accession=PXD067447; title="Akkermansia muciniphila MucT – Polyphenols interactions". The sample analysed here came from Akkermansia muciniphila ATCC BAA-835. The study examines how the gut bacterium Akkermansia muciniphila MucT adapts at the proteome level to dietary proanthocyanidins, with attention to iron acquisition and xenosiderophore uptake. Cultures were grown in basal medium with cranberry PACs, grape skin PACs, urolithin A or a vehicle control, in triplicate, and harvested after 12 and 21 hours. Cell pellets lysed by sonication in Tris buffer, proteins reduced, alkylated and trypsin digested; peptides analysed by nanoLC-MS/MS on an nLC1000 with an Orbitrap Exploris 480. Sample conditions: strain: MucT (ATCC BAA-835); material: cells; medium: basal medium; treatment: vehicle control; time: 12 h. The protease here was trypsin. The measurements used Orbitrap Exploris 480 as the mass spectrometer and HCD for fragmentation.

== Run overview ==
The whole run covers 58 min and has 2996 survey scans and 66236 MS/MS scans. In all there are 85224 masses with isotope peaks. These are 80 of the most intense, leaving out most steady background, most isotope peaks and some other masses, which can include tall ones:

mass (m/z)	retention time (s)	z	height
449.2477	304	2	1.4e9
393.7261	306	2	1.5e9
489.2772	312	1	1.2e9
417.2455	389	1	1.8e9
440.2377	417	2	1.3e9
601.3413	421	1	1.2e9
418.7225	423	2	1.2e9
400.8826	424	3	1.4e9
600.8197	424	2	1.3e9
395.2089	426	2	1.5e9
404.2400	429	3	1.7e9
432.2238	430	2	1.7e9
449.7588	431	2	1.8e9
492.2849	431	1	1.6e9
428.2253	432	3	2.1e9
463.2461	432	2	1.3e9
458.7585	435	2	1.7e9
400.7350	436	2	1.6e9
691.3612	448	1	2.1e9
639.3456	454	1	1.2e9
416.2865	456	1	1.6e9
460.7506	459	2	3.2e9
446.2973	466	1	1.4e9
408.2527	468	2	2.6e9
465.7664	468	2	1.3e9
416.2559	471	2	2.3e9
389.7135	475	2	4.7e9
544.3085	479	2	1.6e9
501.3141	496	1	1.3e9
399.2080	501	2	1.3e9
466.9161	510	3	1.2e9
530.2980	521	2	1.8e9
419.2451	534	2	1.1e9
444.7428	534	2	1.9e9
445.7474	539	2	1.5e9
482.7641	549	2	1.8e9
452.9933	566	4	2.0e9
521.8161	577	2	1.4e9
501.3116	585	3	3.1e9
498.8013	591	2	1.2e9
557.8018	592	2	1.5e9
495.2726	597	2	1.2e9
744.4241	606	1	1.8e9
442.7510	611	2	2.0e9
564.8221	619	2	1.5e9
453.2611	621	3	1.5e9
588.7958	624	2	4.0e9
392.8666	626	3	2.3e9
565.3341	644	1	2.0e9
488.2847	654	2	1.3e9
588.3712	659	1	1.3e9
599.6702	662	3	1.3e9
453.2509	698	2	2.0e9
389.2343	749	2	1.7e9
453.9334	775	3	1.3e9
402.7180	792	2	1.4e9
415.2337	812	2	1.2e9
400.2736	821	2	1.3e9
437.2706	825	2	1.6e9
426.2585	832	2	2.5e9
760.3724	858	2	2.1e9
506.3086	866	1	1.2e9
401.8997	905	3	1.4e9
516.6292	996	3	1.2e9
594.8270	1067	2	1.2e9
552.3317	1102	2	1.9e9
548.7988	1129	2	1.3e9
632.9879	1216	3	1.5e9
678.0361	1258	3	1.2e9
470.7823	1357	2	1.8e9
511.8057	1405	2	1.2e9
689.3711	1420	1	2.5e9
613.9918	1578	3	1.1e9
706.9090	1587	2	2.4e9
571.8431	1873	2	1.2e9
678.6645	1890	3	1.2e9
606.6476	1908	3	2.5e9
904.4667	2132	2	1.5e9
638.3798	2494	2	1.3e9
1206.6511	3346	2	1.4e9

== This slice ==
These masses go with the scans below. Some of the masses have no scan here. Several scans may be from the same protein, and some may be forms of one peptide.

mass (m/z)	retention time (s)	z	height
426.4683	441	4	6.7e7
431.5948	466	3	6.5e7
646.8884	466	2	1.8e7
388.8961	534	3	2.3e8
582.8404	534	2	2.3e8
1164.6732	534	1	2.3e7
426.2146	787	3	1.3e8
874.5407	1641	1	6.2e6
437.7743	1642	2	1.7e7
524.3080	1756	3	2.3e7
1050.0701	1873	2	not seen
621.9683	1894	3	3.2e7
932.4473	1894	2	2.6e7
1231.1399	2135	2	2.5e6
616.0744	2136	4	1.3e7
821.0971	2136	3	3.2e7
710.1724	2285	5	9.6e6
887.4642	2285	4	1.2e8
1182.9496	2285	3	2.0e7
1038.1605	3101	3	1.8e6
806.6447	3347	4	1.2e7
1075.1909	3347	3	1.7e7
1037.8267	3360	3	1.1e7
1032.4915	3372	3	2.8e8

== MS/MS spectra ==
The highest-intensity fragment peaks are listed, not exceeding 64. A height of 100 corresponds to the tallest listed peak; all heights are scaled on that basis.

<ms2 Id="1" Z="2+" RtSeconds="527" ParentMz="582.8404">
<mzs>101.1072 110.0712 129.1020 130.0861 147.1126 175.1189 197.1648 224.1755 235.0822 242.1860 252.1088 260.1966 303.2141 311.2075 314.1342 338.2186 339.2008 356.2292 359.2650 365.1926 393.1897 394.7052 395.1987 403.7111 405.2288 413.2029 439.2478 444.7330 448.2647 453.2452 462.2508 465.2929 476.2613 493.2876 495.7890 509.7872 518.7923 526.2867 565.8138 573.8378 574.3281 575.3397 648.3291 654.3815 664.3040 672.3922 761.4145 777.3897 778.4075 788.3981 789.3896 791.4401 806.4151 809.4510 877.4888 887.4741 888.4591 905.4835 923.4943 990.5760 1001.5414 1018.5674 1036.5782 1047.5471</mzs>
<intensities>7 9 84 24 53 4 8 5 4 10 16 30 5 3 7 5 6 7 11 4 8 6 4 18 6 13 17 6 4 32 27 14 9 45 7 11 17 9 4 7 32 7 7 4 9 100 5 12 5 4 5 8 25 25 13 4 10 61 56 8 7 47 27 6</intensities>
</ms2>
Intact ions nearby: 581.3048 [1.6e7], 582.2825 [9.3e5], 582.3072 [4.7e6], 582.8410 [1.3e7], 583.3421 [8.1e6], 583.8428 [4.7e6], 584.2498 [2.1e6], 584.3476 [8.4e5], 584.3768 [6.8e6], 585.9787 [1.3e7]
Candidate peptides:
1. KINHPSEVLK, 99%
Source protein: 30S ribosomal protein S1 (Amuc_0247, B2UME1)
Fragment annotation: 147.1126 is y1, 260.1966 is y2, 359.2650 is y3, 575.3397 is y5, 672.3922 is y6, 809.4510 is y7, 405.2288 is y7²⁺, 923.4943 is y8, 462.2508 is y8²⁺, 1036.5782 is y9, 518.7923 is y9²⁺, 242.1860 is b2, 356.2292 is b3, 493.2876 is b4, 806.4151 is b7, 403.7111 is b7²⁺, 905.4835 is b8, 453.2452 is b8²⁺, 1018.5674 is b9, 509.7872 is b9²⁺, 129.1020 is y1-H2O, 130.0861 is y1-NH3, 654.3815 is y6-H2O, 791.4401 is y7-H2O, 224.1755 is b2-H2O, 338.2186 is b3-H2O, 339.2008 is b3-NH3, 476.2613 is b4-NH3, 788.3981 is b7-H2O, 789.3896 is b7-NH3, 394.7052 is b7-H2O²⁺, 395.1987 is b7-NH3²⁺, 887.4741 is b8-H2O, 888.4591 is b8-NH3, 444.7330 is b8-NH3²⁺, 1001.5414 is b9-NH3, 101.1072 is a1, 465.2929 is a4, 877.4888 is a8, 990.5760 is a9, 573.8378 is precursor-H2O²⁺, 574.3281 is precursor-NH3²⁺, 252.1088 is internal NH, 314.1342 is internal PSE, 365.1926 is internal INH, 413.2029 is internal PSEV, 526.2867 is internal PSEVL, 110.0712 is H immonium

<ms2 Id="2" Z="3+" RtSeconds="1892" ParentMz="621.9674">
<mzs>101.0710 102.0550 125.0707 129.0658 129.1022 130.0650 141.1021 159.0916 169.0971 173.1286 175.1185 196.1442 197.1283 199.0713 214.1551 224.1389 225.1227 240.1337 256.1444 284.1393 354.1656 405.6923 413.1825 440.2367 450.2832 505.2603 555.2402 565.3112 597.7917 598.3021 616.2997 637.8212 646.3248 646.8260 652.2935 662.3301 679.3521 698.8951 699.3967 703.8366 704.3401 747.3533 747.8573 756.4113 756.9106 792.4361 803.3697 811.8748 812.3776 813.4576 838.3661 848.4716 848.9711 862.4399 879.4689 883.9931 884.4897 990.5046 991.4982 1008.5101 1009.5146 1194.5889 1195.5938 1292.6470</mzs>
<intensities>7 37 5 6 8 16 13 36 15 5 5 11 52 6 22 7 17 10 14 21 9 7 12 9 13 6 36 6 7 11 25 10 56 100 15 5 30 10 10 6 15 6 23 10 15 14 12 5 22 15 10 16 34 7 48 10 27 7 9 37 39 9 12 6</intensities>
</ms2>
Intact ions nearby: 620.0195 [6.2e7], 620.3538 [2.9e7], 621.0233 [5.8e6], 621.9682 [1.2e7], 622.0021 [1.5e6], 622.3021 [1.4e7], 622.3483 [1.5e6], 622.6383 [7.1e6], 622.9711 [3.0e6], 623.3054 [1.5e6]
Candidate peptides:
1. QLESDPWESINDRFK, 99%
Source protein: 30S ribosomal protein S1 (Amuc_0247, B2UME1)
Fragment annotation: 450.2832 is y3, 565.3112 is y4, 679.3521 is y5, 792.4361 is y6, 879.4689 is y7, 440.2367 is y7²⁺, 1008.5101 is y8, 1194.5889 is y9, 646.3248 is y10²⁺, 703.8366 is y11²⁺, 747.3533 is y12²⁺, 811.8748 is y13²⁺, 129.1022 is y1-H2O, 662.3301 is y5-NH3, 862.4399 is y7-NH3, 990.5046 is y8-H2O, 803.3697 is y13-NH3²⁺, 224.1389 is b2-H2O, 225.1227 is b2-NH3, 354.1656 is b3-NH3, 555.2402 is b5-H2O, 652.2935 is b6-H2O, 838.3661 is b7-H2O, 101.0710 is a1, 214.1551 is a2, 256.1444 is internal PW-CO, 284.1393 is internal PW, 413.1825 is internal PWE, 102.0550 is E immonium, 159.0916 is W immonium, 1009.5146 is y8 13C, 1195.5938 is y9 13C

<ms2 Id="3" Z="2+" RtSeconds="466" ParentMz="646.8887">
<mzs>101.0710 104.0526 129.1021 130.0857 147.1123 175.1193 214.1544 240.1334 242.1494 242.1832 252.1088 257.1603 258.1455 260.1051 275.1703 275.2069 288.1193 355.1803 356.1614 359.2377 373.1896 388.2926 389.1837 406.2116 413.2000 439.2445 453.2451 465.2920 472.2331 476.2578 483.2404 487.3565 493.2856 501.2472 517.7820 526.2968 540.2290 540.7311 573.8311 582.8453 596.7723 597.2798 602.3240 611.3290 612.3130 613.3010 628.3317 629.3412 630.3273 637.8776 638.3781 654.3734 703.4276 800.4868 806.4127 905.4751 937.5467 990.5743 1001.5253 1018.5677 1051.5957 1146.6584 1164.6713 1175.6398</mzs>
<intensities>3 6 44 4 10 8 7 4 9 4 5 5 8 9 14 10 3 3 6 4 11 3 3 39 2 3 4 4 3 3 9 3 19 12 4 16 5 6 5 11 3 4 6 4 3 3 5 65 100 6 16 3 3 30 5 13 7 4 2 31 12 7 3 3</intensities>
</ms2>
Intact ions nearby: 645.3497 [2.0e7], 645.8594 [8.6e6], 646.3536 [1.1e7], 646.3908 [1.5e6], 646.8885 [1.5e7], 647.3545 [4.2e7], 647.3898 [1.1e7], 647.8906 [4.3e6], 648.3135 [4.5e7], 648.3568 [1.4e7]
Relative to scan 1, this peptide measures about 128.10 Da heavier. Recurring here: scan 1's b2, b4, b7, b8, b8²⁺, b9 and y1. Moved by the same mass, divided by the ion's charge: that scan's b9²⁺ to 573.8311 (b10²⁺ here), y2 to 388.2926 (y3 here), y3 to 487.3565 (y4 here), y5 to 703.4276 (y6 here), y6 to 800.4868 (y7 here).
Candidate peptides:
1. KINHPSEVLKK, 99%
Source protein: 30S ribosomal protein S1 (Amuc_0247, B2UME1)
Fragment annotation: 147.1123 is y1, 275.2069 is y2, 388.2926 is y3, 487.3565 is y4, 703.4276 is y6, 800.4868 is y7, 937.5467 is y8, 1051.5957 is y9, 526.2968 is y9²⁺, 1164.6713 is y10, 582.8453 is y10²⁺, 242.1832 is b2, 493.2856 is b4, 806.4127 is b7, 905.4751 is b8, 453.2451 is b8²⁺, 1018.5677 is b9, 1146.6584 is b10, 573.8311 is b10²⁺, 129.1021 is y1-H2O, 130.0857 is y1-NH3, 517.7820 is y9-NH3²⁺, 476.2578 is b4-NH3, 1001.5253 is b9-NH3, 465.2920 is a4, 990.5743 is a9, 637.8776 is precursor-H2O²⁺, 638.3781 is precursor-NH3²⁺, 413.2000 is internal PSEV

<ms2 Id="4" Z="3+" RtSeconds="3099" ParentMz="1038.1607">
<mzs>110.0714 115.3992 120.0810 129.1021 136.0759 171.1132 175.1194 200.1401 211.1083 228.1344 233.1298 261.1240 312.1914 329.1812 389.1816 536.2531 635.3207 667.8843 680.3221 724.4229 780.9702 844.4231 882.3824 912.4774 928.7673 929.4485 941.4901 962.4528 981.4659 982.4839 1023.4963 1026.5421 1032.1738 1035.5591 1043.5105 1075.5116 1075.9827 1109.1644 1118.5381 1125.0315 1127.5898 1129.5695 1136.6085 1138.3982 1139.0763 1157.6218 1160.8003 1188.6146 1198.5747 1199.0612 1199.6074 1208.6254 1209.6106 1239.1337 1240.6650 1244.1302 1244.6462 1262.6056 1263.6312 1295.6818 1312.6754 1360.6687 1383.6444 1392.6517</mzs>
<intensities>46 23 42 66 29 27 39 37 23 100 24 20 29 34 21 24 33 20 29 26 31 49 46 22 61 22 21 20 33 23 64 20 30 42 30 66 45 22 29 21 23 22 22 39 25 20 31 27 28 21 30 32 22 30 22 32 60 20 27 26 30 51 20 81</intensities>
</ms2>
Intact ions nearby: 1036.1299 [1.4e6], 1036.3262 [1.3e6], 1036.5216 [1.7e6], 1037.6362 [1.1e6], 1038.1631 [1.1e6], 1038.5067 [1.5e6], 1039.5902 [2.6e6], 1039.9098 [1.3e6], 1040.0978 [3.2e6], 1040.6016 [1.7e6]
Candidate peptides:
1. NLTPYGAFVGLEEGIDGM(ox)IHVSDMSWTR selected as M+1, 55%
2. anything else, 45%
Source protein: 30S ribosomal protein S1 (Amuc_0247, B2UME1), if the peptide is right
Fragment annotation: 175.1194 is y1, 680.3221 is y5, 882.3824 is y7, 228.1344 is b2, 329.1812 is b3, 1383.6444 is y25-NH3²⁺, 211.1083 is b2-NH3, 1244.6462 is b12-H2O, 200.1401 is a2, 312.1914 is internal LTP, 389.1816 is internal PYGA, 536.2531 is internal PYGAF, 635.3207 is internal PYGAFV, 110.0714 is H immonium, 120.0810 is F immonium, 136.0759 is Y immonium

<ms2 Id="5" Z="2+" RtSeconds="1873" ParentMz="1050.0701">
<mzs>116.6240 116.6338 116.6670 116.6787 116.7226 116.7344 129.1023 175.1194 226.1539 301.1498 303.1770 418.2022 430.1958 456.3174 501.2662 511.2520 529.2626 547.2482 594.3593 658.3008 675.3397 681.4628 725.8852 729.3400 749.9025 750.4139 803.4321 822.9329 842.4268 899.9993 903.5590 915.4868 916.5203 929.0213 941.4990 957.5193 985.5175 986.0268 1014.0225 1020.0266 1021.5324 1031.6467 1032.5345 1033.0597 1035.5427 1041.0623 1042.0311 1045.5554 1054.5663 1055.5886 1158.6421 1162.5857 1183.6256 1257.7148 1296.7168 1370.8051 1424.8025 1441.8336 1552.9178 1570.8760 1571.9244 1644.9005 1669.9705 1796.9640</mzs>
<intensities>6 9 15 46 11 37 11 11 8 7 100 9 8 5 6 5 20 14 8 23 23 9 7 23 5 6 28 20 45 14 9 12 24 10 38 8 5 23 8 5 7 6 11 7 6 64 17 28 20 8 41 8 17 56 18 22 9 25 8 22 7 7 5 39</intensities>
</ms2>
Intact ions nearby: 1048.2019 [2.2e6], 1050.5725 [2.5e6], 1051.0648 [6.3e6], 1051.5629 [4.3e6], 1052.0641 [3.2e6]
Candidate peptides:
1. KGDEVEAIVLEIKKEDQR, 99%
Source protein: 30S ribosomal protein S1 (Amuc_0247, B2UME1)
Fragment annotation: 175.1194 is y1, 303.1770 is y2, 418.2022 is y3, 547.2482 is y4, 675.3397 is y5, 803.4321 is y6, 916.5203 is y7, 1045.5554 is y8, 1158.6421 is y9, 1257.7148 is y10, 1370.8051 is y11, 1441.8336 is y12, 1570.8760 is y13, 1669.9705 is y14, 899.9993 is y15²⁺, 957.5193 is y16²⁺, 986.0268 is y17²⁺, 301.1498 is b3, 430.1958 is b4, 529.2626 is b5, 658.3008 is b6, 729.3400 is b7, 842.4268 is b8, 941.4990 is b9, 1054.5663 is b10, 1183.6256 is b11, 1296.7168 is b12, 1424.8025 is b13, 1552.9178 is b14, 1796.9640 is b16, 511.2520 is b5-H2O, 501.2662 is a5, 1041.0623 is precursor-H2O²⁺

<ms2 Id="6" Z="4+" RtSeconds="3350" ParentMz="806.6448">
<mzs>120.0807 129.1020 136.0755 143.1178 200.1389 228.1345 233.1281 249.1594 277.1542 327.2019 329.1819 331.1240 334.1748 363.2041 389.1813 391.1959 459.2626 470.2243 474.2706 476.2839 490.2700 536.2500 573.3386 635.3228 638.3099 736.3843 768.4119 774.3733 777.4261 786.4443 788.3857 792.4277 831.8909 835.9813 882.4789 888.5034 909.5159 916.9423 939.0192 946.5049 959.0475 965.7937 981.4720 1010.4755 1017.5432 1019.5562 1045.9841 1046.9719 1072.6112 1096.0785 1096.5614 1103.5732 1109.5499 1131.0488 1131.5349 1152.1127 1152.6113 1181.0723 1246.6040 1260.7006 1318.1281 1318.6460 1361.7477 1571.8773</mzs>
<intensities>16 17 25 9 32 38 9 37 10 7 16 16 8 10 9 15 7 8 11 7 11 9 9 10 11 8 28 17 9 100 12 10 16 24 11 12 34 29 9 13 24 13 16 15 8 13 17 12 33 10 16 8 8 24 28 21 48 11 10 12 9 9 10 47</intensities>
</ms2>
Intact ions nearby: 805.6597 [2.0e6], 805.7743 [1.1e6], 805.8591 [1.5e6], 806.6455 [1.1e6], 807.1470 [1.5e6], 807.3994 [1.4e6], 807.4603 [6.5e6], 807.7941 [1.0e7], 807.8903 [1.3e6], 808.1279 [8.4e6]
Candidate peptides:
1. NLTPYGAFVGLEEGIDGMIHVSDMSWTRK, 90%
Source protein: 30S ribosomal protein S1 (Amuc_0247, B2UME1)
Fragment annotation: 1010.4755 is y8, 1109.5499 is y9, 1246.6040 is y10, 774.3733 is y13²⁺, 831.8909 is y14²⁺, 916.9423 is y16²⁺, 981.4720 is y17²⁺, 1045.9841 is y18²⁺, 1131.0488 is y20²⁺, 1318.1281 is y24²⁺, 965.7937 is y26³⁺, 228.1345 is b2, 329.1819 is b3, 129.1020 is y1-H2O, 200.1389 is a2, 389.1813 is internal PYGA, 536.2500 is internal PYGAF, 635.3228 is internal PYGAFV, 120.0807 is F immonium, 136.0755 is Y immonium
Likely also present: IYGGLVFVPLTGALMGEINKLSK, 3+, precursor 807.46. Ions: 277.1542 is b2, 334.1748 is b3, 391.1959 is b4, 1019.5562 is y9, 1260.7006 is y12, 1361.7477 is y13, 1571.8773 is y15

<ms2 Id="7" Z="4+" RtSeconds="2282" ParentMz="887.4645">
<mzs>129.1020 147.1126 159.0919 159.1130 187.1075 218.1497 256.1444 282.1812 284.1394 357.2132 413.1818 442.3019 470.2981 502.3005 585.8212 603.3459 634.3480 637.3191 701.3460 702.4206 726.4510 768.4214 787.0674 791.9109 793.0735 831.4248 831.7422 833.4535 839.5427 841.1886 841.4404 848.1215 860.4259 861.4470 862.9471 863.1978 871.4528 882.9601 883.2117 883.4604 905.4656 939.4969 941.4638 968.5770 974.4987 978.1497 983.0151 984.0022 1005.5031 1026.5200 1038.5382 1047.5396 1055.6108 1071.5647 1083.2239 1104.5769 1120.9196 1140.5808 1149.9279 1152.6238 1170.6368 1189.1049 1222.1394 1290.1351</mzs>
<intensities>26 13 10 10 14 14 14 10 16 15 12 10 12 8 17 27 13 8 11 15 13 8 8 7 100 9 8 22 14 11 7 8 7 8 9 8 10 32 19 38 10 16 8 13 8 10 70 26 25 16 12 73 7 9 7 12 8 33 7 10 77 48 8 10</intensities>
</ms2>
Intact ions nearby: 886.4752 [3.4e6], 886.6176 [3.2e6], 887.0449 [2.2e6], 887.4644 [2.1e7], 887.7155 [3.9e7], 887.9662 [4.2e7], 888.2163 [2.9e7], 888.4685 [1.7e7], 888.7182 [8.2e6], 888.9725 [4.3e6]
Candidate peptides:
1. VSLGIKQLESDPWESINDRFKVGDMVTGQVAK, 99%
Source protein: 30S ribosomal protein S1 (Amuc_0247, B2UME1)
Fragment annotation: 147.1126 is y1, 218.1497 is y2, 159.1130 is y3²⁺, 502.3005 is y5, 603.3459 is y6, 702.4206 is y7, 833.4535 is y8, 1005.5031 is y10, 1104.5769 is y11, 768.4214 is y14²⁺, 882.9601 is y16²⁺, 939.4969 is y17²⁺, 983.0151 is y18²⁺, 1047.5396 is y19²⁺, 1140.5808 is y20²⁺, 1189.1049 is y21²⁺, 793.0735 is y21³⁺, 831.4248 is y22³⁺, 1290.1351 is y23²⁺, 860.4259 is y23³⁺, 1026.5200 is y27³⁺, 1083.2239 is y29³⁺, 1120.9196 is y30³⁺, 1149.9279 is y31³⁺, 187.1075 is b2, 357.2132 is b4, 470.2981 is b5, 726.4510 is b7, 839.5427 is b8, 968.5770 is b9, 1055.6108 is b10, 1170.6368 is b11, 585.8212 is b11²⁺, 634.3480 is b12²⁺, 791.9109 is b14²⁺, 1222.1394 is b21²⁺, 848.1215 is b22³⁺, 905.4656 is b24³⁺, 129.1020 is y1-H2O, 974.4987 is y18-NH3²⁺, 1038.5382 is y19-H2O²⁺, 282.1812 is b3-H2O, 1152.6238 is b11-H2O, 883.4604 is b16-NH3²⁺, 442.3019 is a5, 883.2117 is precursor-NH3⁴⁺, 256.1444 is internal PW-CO, 284.1394 is internal PW, 413.1818 is internal PWE, 159.0919 is W immonium

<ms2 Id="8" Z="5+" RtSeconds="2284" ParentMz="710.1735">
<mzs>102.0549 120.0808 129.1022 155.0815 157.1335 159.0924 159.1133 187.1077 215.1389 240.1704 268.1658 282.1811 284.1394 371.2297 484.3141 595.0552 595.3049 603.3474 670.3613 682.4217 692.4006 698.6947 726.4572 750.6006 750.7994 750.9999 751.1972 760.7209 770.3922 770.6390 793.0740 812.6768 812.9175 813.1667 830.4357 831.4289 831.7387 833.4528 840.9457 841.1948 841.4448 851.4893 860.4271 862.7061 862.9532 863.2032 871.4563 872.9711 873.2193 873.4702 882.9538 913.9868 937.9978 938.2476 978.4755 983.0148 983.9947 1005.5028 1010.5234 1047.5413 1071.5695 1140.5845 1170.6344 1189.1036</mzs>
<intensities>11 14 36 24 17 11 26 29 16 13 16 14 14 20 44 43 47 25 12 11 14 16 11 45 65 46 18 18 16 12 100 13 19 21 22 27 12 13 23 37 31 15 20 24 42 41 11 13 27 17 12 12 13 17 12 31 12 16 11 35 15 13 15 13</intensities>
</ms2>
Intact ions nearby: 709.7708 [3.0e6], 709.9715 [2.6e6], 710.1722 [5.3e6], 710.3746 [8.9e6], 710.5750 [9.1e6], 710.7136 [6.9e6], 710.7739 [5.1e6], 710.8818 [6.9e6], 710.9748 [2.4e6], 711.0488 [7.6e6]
The same neutral mass as scan 7, at another charge and at about the same time. Recurring here: scan 7's y10, y16²⁺, y18²⁺, y19²⁺, y20²⁺, y21²⁺, y21³⁺ and y23³⁺.
Candidate peptides:
1. VSLGIKQLESDPWESINDRFKVGDMVTGQVAK, 90%
Source protein: 30S ribosomal protein S1 (Amuc_0247, B2UME1)
Fragment annotation: 159.1133 is y3²⁺, 603.3474 is y6, 833.4528 is y8, 1005.5028 is y10, 882.9538 is y16²⁺, 983.0148 is y18²⁺, 1047.5413 is y19²⁺, 698.6947 is y19³⁺, 1140.5845 is y20²⁺, 760.7209 is y20³⁺, 1189.1036 is y21²⁺, 793.0740 is y21³⁺, 860.4271 is y23³⁺, 187.1077 is b2, 726.4572 is b7, 1170.6344 is b11, 129.1022 is y1-H2O, 282.1811 is b3-H2O, 371.2297 is internal SLGI, 102.0549 is E immonium, 120.0808 is F immonium, 159.0924 is W immonium

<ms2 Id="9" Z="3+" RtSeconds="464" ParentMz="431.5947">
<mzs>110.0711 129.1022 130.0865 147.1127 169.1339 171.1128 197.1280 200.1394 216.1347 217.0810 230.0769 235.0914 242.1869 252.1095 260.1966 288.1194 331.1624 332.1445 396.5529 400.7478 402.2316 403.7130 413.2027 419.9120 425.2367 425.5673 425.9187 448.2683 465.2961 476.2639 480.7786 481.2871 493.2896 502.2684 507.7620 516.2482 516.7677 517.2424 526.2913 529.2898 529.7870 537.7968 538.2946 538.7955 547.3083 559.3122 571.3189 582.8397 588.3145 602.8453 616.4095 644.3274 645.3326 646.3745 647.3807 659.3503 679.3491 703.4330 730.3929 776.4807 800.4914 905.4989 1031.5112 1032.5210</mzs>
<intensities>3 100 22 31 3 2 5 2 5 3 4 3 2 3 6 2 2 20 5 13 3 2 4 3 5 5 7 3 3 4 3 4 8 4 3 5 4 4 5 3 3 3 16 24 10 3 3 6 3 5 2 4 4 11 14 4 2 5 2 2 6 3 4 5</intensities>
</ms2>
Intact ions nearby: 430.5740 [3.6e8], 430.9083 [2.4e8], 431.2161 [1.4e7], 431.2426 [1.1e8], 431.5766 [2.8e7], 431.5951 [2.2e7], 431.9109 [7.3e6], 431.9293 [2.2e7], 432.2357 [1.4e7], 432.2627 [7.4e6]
Same neutral mass as scan 3, at another charge and at about the same time. Shared peaks include scan 3's b2, b4, y1, y6, y7, y9²⁺ and y10²⁺.
Candidate peptides:
1. KINHPSEVLKK, 99%
Source protein: 30S ribosomal protein S1 (Amuc_0247, B2UME1)
Fragment annotation: 147.1127 is y1, 616.4095 is y5, 703.4330 is y6, 800.4914 is y7, 400.7478 is y7²⁺, 526.2913 is y9²⁺, 582.8397 is y10²⁺, 242.1869 is b2, 493.2896 is b4, 403.7130 is b7²⁺, 905.4989 is b8, 129.1022 is y1-H2O, 130.0865 is y1-NH3, 476.2639 is b4-NH3, 659.3503 is b6-H2O, 465.2961 is a4, 425.9187 is precursor-NH3³⁺, 413.2027 is internal PSEV, 110.0711 is H immonium

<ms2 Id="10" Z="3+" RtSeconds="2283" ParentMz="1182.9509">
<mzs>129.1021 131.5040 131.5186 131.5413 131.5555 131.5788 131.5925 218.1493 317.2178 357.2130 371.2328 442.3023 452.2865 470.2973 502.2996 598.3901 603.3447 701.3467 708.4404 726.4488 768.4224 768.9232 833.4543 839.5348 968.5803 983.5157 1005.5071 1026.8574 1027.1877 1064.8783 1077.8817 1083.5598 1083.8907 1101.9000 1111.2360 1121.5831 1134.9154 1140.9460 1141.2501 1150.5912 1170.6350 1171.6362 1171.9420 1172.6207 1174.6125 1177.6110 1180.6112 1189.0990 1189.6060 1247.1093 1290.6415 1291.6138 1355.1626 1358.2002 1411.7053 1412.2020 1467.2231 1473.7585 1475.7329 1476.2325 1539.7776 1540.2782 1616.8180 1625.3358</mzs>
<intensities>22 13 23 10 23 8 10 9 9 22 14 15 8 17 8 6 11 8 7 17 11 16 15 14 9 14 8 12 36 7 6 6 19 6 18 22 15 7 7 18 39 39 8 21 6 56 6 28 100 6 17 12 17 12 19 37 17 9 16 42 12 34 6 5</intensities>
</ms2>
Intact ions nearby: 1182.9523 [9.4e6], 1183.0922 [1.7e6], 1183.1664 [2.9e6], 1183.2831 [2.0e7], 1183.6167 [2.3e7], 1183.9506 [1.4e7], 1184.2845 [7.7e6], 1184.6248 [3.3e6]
The same neutral mass as scan 8, in a different charge state and at about the same time. The peaks in common include scan 8's b7, b11, y6, y8, y10 and y21²⁺.
Candidate peptides:
1. VSLGIKQLESDPWESINDRFKVGDMVTGQVAK, 90%
Source protein: 30S ribosomal protein S1 (Amuc_0247, B2UME1)
Fragment annotation: 218.1493 is y2, 317.2178 is y3, 502.2996 is y5, 603.3447 is y6, 833.4543 is y8, 1005.5071 is y10, 768.4224 is y14²⁺, 1189.0990 is y21²⁺, 357.2130 is b4, 470.2973 is b5, 598.3901 is b6, 726.4488 is b7, 839.5348 is b8, 968.5803 is b9, 1170.6350 is b11, 129.1021 is y1-H2O, 452.2865 is b5-H2O, 708.4404 is b7-H2O, 442.3023 is a5, 768.9232 is y14²⁺ 13C, 1171.6362 is b11 13C

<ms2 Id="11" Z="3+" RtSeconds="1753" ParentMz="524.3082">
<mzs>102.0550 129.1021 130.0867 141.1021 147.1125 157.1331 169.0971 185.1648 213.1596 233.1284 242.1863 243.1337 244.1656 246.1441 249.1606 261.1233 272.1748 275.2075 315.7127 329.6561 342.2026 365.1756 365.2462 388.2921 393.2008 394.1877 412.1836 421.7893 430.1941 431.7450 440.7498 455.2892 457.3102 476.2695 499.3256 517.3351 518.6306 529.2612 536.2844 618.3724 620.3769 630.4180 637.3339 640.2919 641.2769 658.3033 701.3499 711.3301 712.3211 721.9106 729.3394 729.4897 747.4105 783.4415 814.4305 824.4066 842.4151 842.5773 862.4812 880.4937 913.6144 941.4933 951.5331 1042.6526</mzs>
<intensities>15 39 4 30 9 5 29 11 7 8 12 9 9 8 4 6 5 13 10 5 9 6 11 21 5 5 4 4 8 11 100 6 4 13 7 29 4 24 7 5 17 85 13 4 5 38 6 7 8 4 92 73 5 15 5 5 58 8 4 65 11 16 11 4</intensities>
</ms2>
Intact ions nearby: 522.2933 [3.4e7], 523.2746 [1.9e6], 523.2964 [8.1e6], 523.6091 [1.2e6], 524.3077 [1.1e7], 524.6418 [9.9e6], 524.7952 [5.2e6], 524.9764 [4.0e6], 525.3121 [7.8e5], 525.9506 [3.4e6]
Compared with scan 5, this peptide measures about 528.22 Da lighter. The peaks in common include that scan's b4, b5, b6, b7 and b9. Shifted by that mass: scan 5's y5 to 147.1125 (y1 here), y6 to 275.2075 (y2 here), y7 to 388.2921 (y3 here), y8 to 517.3351 (y4 here), y9 to 630.4180 (y5 here).
Candidate peptides:
1. KGDEVEAIVLEIKK, 99%
Source protein: 30S ribosomal protein S1 (Amuc_0247, B2UME1)
Fragment annotation: 147.1125 is y1, 275.2075 is y2, 388.2921 is y3, 517.3351 is y4, 630.4180 is y5, 315.7127 is y5²⁺, 729.4897 is y6, 365.2462 is y6²⁺, 842.5773 is y7, 421.7893 is y7²⁺, 913.6144 is y8, 457.3102 is y8²⁺, 1042.6526 is y9, 721.9106 is y13²⁺, 430.1941 is b4, 529.2612 is b5, 658.3033 is b6, 329.6561 is b6²⁺, 729.3394 is b7, 365.1756 is b7²⁺, 941.4933 is b9, 129.1021 is y1-H2O, 130.0867 is y1-NH3, 499.3256 is y4-H2O, 169.0971 is b2-NH3, 412.1836 is b4-H2O, 640.2919 is b6-H2O, 641.2769 is b6-NH3, 711.3301 is b7-H2O, 712.3211 is b7-NH3, 824.4066 is b8-H2O, 701.3499 is a7, 518.6306 is precursor-NH3³⁺, 185.1648 is internal IV-CO, 213.1596 is internal IV, 242.1863 is internal IK, 243.1337 is internal LE, 342.2026 is internal VLE, 455.2892 is internal IVLE, 102.0550 is E immonium

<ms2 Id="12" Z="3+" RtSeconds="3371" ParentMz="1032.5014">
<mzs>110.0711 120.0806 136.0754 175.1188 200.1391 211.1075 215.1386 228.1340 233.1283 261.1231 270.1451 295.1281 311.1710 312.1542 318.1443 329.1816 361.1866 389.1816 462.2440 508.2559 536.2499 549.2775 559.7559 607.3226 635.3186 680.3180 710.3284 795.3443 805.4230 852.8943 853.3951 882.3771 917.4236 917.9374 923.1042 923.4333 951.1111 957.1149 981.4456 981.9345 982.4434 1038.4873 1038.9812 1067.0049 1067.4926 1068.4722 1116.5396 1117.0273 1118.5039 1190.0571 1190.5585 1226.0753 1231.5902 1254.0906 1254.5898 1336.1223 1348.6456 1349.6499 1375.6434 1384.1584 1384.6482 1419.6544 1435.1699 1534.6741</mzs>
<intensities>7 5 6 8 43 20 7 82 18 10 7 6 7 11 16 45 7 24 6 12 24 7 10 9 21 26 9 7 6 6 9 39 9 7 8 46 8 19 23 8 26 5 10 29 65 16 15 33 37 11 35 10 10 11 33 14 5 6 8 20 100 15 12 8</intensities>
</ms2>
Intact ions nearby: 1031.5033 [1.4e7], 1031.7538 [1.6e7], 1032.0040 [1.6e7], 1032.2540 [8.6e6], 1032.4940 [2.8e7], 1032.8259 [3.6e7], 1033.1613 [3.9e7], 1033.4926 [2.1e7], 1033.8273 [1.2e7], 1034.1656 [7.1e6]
Compared with scan 6, this peptide measures about 128.07 Da lighter. The peaks in common include that scan's b2 and b3. Shifted by that mass, divided by the ion's charge: that scan's y13²⁺ to 710.3284 (y12²⁺ here), y16²⁺ to 852.8943 (y15²⁺ here), y17²⁺ to 917.4236 (y16²⁺ here), y18²⁺ to 981.9345 (y17²⁺ here), y24²⁺ to 1254.0906 (y23²⁺ here).
Candidate peptides:
1. NLTPYGAFVGLEEGIDGMIHVSDMSWTR, 90%
Source protein: 30S ribosomal protein S1 (Amuc_0247, B2UME1)
Fragment annotation: 175.1188 is y1, 462.2440 is y3, 549.2775 is y4, 680.3180 is y5, 795.3443 is y6, 882.3771 is y7, 981.4456 is y8, 1118.5039 is y9, 559.7559 is y9²⁺, 1231.5902 is y10, 1419.6544 is y12, 710.3284 is y12²⁺, 1534.6741 is y13, 852.8943 is y15²⁺, 917.4236 is y16²⁺, 981.9345 is y17²⁺, 1038.4873 is y18²⁺, 1190.0571 is y21²⁺, 1254.0906 is y23²⁺, 923.1042 is y25³⁺, 228.1340 is b2, 329.1816 is b3, 1375.6434 is y25-NH3²⁺, 211.1075 is b2-NH3, 311.1710 is b3-H2O, 312.1542 is b3-NH3, 200.1391 is a2, 215.1386 is internal LT, 233.1283 is internal PY-CO, 261.1231 is internal PY, 318.1443 is internal PYG, 389.1816 is internal PYGA, 536.2499 is internal PYGAF, 635.3186 is internal PYGAFV, 110.0711 is H immonium, 120.0806 is F immonium, 136.0754 is Y immonium, 853.3951 is y15²⁺ 13C, 982.4434 is y8 13C, 1038.9812 is y18²⁺ 13C

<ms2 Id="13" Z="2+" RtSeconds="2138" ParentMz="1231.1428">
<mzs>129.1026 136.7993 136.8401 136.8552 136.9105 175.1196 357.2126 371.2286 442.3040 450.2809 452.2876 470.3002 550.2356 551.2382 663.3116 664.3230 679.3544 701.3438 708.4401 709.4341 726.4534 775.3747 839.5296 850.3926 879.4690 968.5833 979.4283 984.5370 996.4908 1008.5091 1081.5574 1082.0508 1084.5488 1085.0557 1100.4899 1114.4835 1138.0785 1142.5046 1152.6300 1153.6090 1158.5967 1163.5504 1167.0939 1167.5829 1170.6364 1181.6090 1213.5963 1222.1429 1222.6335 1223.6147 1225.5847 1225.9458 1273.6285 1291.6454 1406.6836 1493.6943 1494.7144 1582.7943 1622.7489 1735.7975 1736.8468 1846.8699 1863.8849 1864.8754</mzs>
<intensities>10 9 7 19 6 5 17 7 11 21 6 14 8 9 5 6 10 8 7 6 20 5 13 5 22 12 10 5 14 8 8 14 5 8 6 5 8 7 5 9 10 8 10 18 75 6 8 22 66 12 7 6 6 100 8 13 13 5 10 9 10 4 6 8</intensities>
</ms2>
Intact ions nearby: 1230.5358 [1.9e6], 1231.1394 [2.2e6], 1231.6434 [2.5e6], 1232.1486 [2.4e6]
Compared with scan 2, this peptide measures about 597.39 Da heavier. Recurring here: scan 2's y3, y5, y7 and y8.
Candidate peptides:
1. VSLGIKQLESDPWESINDRFK, 99%
Source protein: 30S ribosomal protein S1 (Amuc_0247, B2UME1)
Fragment annotation: 450.2809 is y3, 679.3544 is y5, 879.4690 is y7, 1008.5091 is y8, 1291.6454 is y10, 1406.6836 is y11, 1493.6943 is y12, 1622.7489 is y13, 1735.7975 is y14, 1863.8849 is y15, 996.4908 is y16²⁺, 1081.5574 is y18²⁺, 1138.0785 is y19²⁺, 1181.6090 is y20²⁺, 357.2126 is b4, 470.3002 is b5, 726.4534 is b7, 839.5296 is b8, 968.5833 is b9, 1170.6364 is b11, 1582.7943 is b14, 1084.5488 is b19²⁺, 129.1026 is y1-H2O, 1273.6285 is y10-H2O, 1846.8699 is y15-NH3, 452.2876 is b5-H2O, 708.4401 is b7-H2O, 709.4341 is b7-NH3, 1152.6300 is b11-H2O, 1153.6090 is b11-NH3, 442.3040 is a5, 1222.1429 is precursor-H2O²⁺, 1222.6335 is precursor-NH3²⁺, 371.2286 is internal SLGI, 1082.0508 is y18²⁺ 13C, 1085.0557 is b19²⁺ 13C, 1864.8754 is y15 13C

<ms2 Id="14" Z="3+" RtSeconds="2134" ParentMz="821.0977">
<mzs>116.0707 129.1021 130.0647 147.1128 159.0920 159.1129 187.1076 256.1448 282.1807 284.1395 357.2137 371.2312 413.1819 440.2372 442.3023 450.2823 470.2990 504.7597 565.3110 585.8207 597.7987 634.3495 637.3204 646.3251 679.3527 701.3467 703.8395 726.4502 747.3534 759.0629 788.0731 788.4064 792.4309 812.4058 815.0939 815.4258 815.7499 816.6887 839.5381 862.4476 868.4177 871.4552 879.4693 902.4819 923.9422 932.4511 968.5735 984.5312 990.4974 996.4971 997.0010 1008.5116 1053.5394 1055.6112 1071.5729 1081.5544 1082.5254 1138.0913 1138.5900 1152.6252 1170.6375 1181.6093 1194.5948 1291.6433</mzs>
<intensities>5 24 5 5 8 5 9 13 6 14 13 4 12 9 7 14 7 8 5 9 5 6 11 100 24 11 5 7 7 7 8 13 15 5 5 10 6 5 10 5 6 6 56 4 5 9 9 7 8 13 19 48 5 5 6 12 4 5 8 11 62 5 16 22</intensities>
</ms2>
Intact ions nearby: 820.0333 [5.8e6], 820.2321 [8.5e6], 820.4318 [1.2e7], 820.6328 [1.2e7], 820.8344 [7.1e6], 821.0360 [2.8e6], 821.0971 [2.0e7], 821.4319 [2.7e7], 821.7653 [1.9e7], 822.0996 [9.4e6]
The same neutral mass as scan 13, at another charge and at about the same time. Recurring here: that scan's y5, y7, y8, y10, y16²⁺, y18²⁺, y19²⁺ and y20²⁺.
Candidate peptides:
1. VSLGIKQLESDPWESINDRFK, 99%
Source protein: 30S ribosomal protein S1 (Amuc_0247, B2UME1)
Fragment annotation: 147.1128 is y1, 450.2823 is y3, 565.3110 is y4, 679.3527 is y5, 792.4309 is y6, 879.4693 is y7, 440.2372 is y7²⁺, 1008.5116 is y8, 504.7597 is y8²⁺, 1194.5948 is y9, 597.7987 is y9²⁺, 1291.6433 is y10, 646.3251 is y10²⁺, 703.8395 is y11²⁺, 747.3534 is y12²⁺, 868.4177 is y14²⁺, 932.4511 is y15²⁺, 996.4971 is y16²⁺, 1081.5544 is y18²⁺, 1138.0913 is y19²⁺, 759.0629 is y19³⁺, 1181.6093 is y20²⁺, 788.0731 is y20³⁺, 187.1076 is b2, 357.2137 is b4, 470.2990 is b5, 726.4502 is b7, 839.5381 is b8, 968.5735 is b9, 1055.6112 is b10, 1170.6375 is b11, 585.8207 is b11²⁺, 634.3495 is b12²⁺, 129.1021 is y1-H2O, 862.4476 is y7-NH3, 990.4974 is y8-H2O, 637.3204 is y10-H2O²⁺, 923.9422 is y15-NH3²⁺, 282.1807 is b3-H2O, 1152.6252 is b11-H2O, 159.1129 is a2, 442.3023 is a5, 815.0939 is precursor-H2O³⁺, 815.4258 is precursor-NH3³⁺, 256.1448 is internal PW-CO, 284.1395 is internal PW, 371.2312 is internal SLGI, 413.1819 is internal PWE, 159.0920 is W immonium, 788.4064 is y20³⁺ 13C, 997.0010 is y16²⁺ 13C, 1138.5900 is y19²⁺ 13C

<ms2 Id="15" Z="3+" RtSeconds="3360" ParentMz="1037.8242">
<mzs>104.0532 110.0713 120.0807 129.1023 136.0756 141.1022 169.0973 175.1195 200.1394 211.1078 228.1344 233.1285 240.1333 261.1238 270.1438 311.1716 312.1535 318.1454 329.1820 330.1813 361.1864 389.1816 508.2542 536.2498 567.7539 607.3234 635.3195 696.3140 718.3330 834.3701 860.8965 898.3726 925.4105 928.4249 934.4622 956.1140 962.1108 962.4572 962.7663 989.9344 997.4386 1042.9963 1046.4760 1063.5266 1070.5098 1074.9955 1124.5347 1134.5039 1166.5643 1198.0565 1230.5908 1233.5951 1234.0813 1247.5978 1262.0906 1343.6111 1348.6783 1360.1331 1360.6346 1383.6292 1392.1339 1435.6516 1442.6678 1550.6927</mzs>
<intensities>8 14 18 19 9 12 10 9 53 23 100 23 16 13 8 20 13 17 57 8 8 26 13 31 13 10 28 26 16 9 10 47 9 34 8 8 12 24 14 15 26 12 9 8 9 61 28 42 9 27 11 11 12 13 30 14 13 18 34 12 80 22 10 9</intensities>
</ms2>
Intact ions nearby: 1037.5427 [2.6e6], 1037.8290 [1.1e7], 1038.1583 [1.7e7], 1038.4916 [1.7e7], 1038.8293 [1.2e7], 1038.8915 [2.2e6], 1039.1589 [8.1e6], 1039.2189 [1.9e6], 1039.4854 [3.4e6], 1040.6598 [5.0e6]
Relative to scan 12, the neutral mass is about 15.97 Da heavier. Shared peaks include that scan's b2, b3 and y1. Moved by the same mass, divided by the ion's charge: that scan's y9²⁺ to 567.7539, y12 to 1435.6516, y15²⁺ to 860.8965, y16²⁺ to 925.4105, y17²⁺ to 989.9344.
Candidate peptides:
1. NLTPYGAFVGLEEGIDGMIHVSDM(ox)SWTR, 98%
Source protein: 30S ribosomal protein S1 (Amuc_0247, B2UME1)
Fragment annotation: 175.1195 is y1, 696.3140 is y5, 898.3726 is y7, 997.4386 is y8, 1134.5039 is y9, 567.7539 is y9²⁺, 1247.5978 is y10, 1435.6516 is y12, 718.3330 is y12²⁺, 1550.6927 is y13, 860.8965 is y15²⁺, 925.4105 is y16²⁺, 989.9344 is y17²⁺, 1046.4760 is y18²⁺, 1074.9955 is y19²⁺, 1124.5347 is y20²⁺, 1198.0565 is y21²⁺, 1233.5951 is y22²⁺, 1262.0906 is y23²⁺, 1343.6111 is y24²⁺, 1392.1339 is y25²⁺, 1442.6678 is y26²⁺, 962.1108 is y26³⁺, 228.1344 is b2, 329.1820 is b3, 834.3701 is y7-CH4SO, 1360.6346 is y11-H2O, 1042.9963 is y19-CH4SO²⁺, 1383.6292 is y25-NH3²⁺, 211.1078 is b2-NH3, 311.1716 is b3-H2O, 312.1535 is b3-NH3, 200.1394 is a2, 233.1285 is internal PY-CO, 261.1238 is internal PY, 318.1454 is internal PYG, 389.1816 is internal PYGA, 536.2498 is internal PYGAF, 635.3195 is internal PYGAFV, 104.0532 is M immonium, 110.0713 is H immonium, 120.0807 is F immonium, 136.0756 is Y immonium

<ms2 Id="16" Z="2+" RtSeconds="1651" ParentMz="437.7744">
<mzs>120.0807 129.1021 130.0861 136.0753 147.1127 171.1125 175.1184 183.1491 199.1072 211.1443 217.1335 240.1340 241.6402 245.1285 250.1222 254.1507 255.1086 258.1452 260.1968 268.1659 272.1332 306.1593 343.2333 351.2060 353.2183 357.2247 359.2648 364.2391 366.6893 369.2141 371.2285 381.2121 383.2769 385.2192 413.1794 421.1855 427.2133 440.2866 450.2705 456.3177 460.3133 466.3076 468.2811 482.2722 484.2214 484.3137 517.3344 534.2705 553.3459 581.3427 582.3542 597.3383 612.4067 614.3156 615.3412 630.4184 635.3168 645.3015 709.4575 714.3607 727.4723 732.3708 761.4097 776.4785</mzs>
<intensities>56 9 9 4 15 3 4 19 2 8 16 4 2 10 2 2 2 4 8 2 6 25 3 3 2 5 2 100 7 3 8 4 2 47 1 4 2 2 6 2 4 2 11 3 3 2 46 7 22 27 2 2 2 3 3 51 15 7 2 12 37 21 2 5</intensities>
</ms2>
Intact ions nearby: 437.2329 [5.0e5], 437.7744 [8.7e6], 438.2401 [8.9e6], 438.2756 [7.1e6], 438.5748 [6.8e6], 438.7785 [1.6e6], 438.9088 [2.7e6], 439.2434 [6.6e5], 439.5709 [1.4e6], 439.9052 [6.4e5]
Candidate peptides:
1. FPIGTVIK, 99%
Source protein: 30S ribosomal protein S1 (Amuc_0247, B2UME1)
Fragment annotation: 147.1127 is y1, 260.1968 is y2, 359.2648 is y3, 460.3133 is y4, 517.3344 is y5, 630.4184 is y6, 727.4723 is y7, 364.2391 is y7²⁺, 245.1285 is b2, 129.1021 is y1-H2O, 130.0861 is y1-NH3, 612.4067 is y6-H2O, 709.4575 is y7-H2O, 597.3383 is b6-H2O, 217.1335 is a2, 171.1125 is internal IG, 183.1491 is internal PI-CO, 211.1443 is internal PI, 240.1340 is internal GTV-H2O, 258.1452 is internal GTV, 268.1659 is internal PIG, 369.2141 is internal PIGT, 371.2285 is internal IGTV, 468.2811 is internal PIGTV, 120.0807 is F immonium
Likely also present: DRIPVPTIDMR, 3+, precursor 438.24. Ions: 175.1184 is y1, 272.1332 is b2, 306.1593 is y2, 385.2192 is b3, 421.1855 is y3, 482.2722 is b4, 534.2705 is y4, 581.3427 is b5, 635.3168 is y5, 732.3708 is y6

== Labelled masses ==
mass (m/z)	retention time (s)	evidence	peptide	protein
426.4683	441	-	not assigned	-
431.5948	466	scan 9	KINHPSEVLKK	30S ribosomal protein S1 (B2UME1)
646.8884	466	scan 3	KINHPSEVLKK	30S ribosomal protein S1 (B2UME1)
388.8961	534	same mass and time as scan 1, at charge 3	KINHPSEVLK	30S ribosomal protein S1 (B2UME1)
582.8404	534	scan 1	KINHPSEVLK	30S ribosomal protein S1 (B2UME1)
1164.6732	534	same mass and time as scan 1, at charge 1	KINHPSEVLK	30S ribosomal protein S1 (B2UME1)
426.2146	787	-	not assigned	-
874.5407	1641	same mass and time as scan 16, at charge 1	FPIGTVIK	30S ribosomal protein S1 (B2UME1)
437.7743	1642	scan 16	FPIGTVIK	30S ribosomal protein S1 (B2UME1)
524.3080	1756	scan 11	KGDEVEAIVLEIKK	30S ribosomal protein S1 (B2UME1)
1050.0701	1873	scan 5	KGDEVEAIVLEIKKEDQR	30S ribosomal protein S1 (B2UME1)
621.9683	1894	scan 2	QLESDPWESINDRFK	30S ribosomal protein S1 (B2UME1)
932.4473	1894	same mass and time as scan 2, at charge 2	QLESDPWESINDRFK	30S ribosomal protein S1 (B2UME1)
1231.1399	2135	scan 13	VSLGIKQLESDPWESINDRFK	30S ribosomal protein S1 (B2UME1)
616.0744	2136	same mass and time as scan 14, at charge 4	VSLGIKQLESDPWESINDRFK	30S ribosomal protein S1 (B2UME1)
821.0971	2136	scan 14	VSLGIKQLESDPWESINDRFK	30S ribosomal protein S1 (B2UME1)
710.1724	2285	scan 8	VSLGIKQLESDPWESINDRFKVGDMVTGQVAK	30S ribosomal protein S1 (B2UME1)
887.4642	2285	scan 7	VSLGIKQLESDPWESINDRFKVGDMVTGQVAK	30S ribosomal protein S1 (B2UME1)
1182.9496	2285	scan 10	VSLGIKQLESDPWESINDRFKVGDMVTGQVAK	30S ribosomal protein S1 (B2UME1)
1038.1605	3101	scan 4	NLTPYGAFVGLEEGIDGM(ox)IHVSDMSWTR selected as M+1 (uncertain)	30S ribosomal protein S1 (B2UME1), if the peptide is right
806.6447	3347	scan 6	NLTPYGAFVGLEEGIDGMIHVSDMSWTRK	30S ribosomal protein S1 (B2UME1)
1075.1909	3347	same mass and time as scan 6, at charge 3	NLTPYGAFVGLEEGIDGMIHVSDMSWTRK	30S ribosomal protein S1 (B2UME1)
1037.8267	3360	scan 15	NLTPYGAFVGLEEGIDGMIHVSDM(ox)SWTR	30S ribosomal protein S1 (B2UME1)
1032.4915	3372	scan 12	NLTPYGAFVGLEEGIDGMIHVSDMSWTR	30S ribosomal protein S1 (B2UME1)

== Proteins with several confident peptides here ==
- Scans 1, 2, 3, 5, 6, 7, 8, 9, 10, 11, 12, 13, 14, 15 and 16: 10 peptides of 30S ribosomal protein S1 (Amuc_0247, B2UME1). These scans cover residues 355-362 and 367-454 of its 562 residues. Scan 4 may belong here too.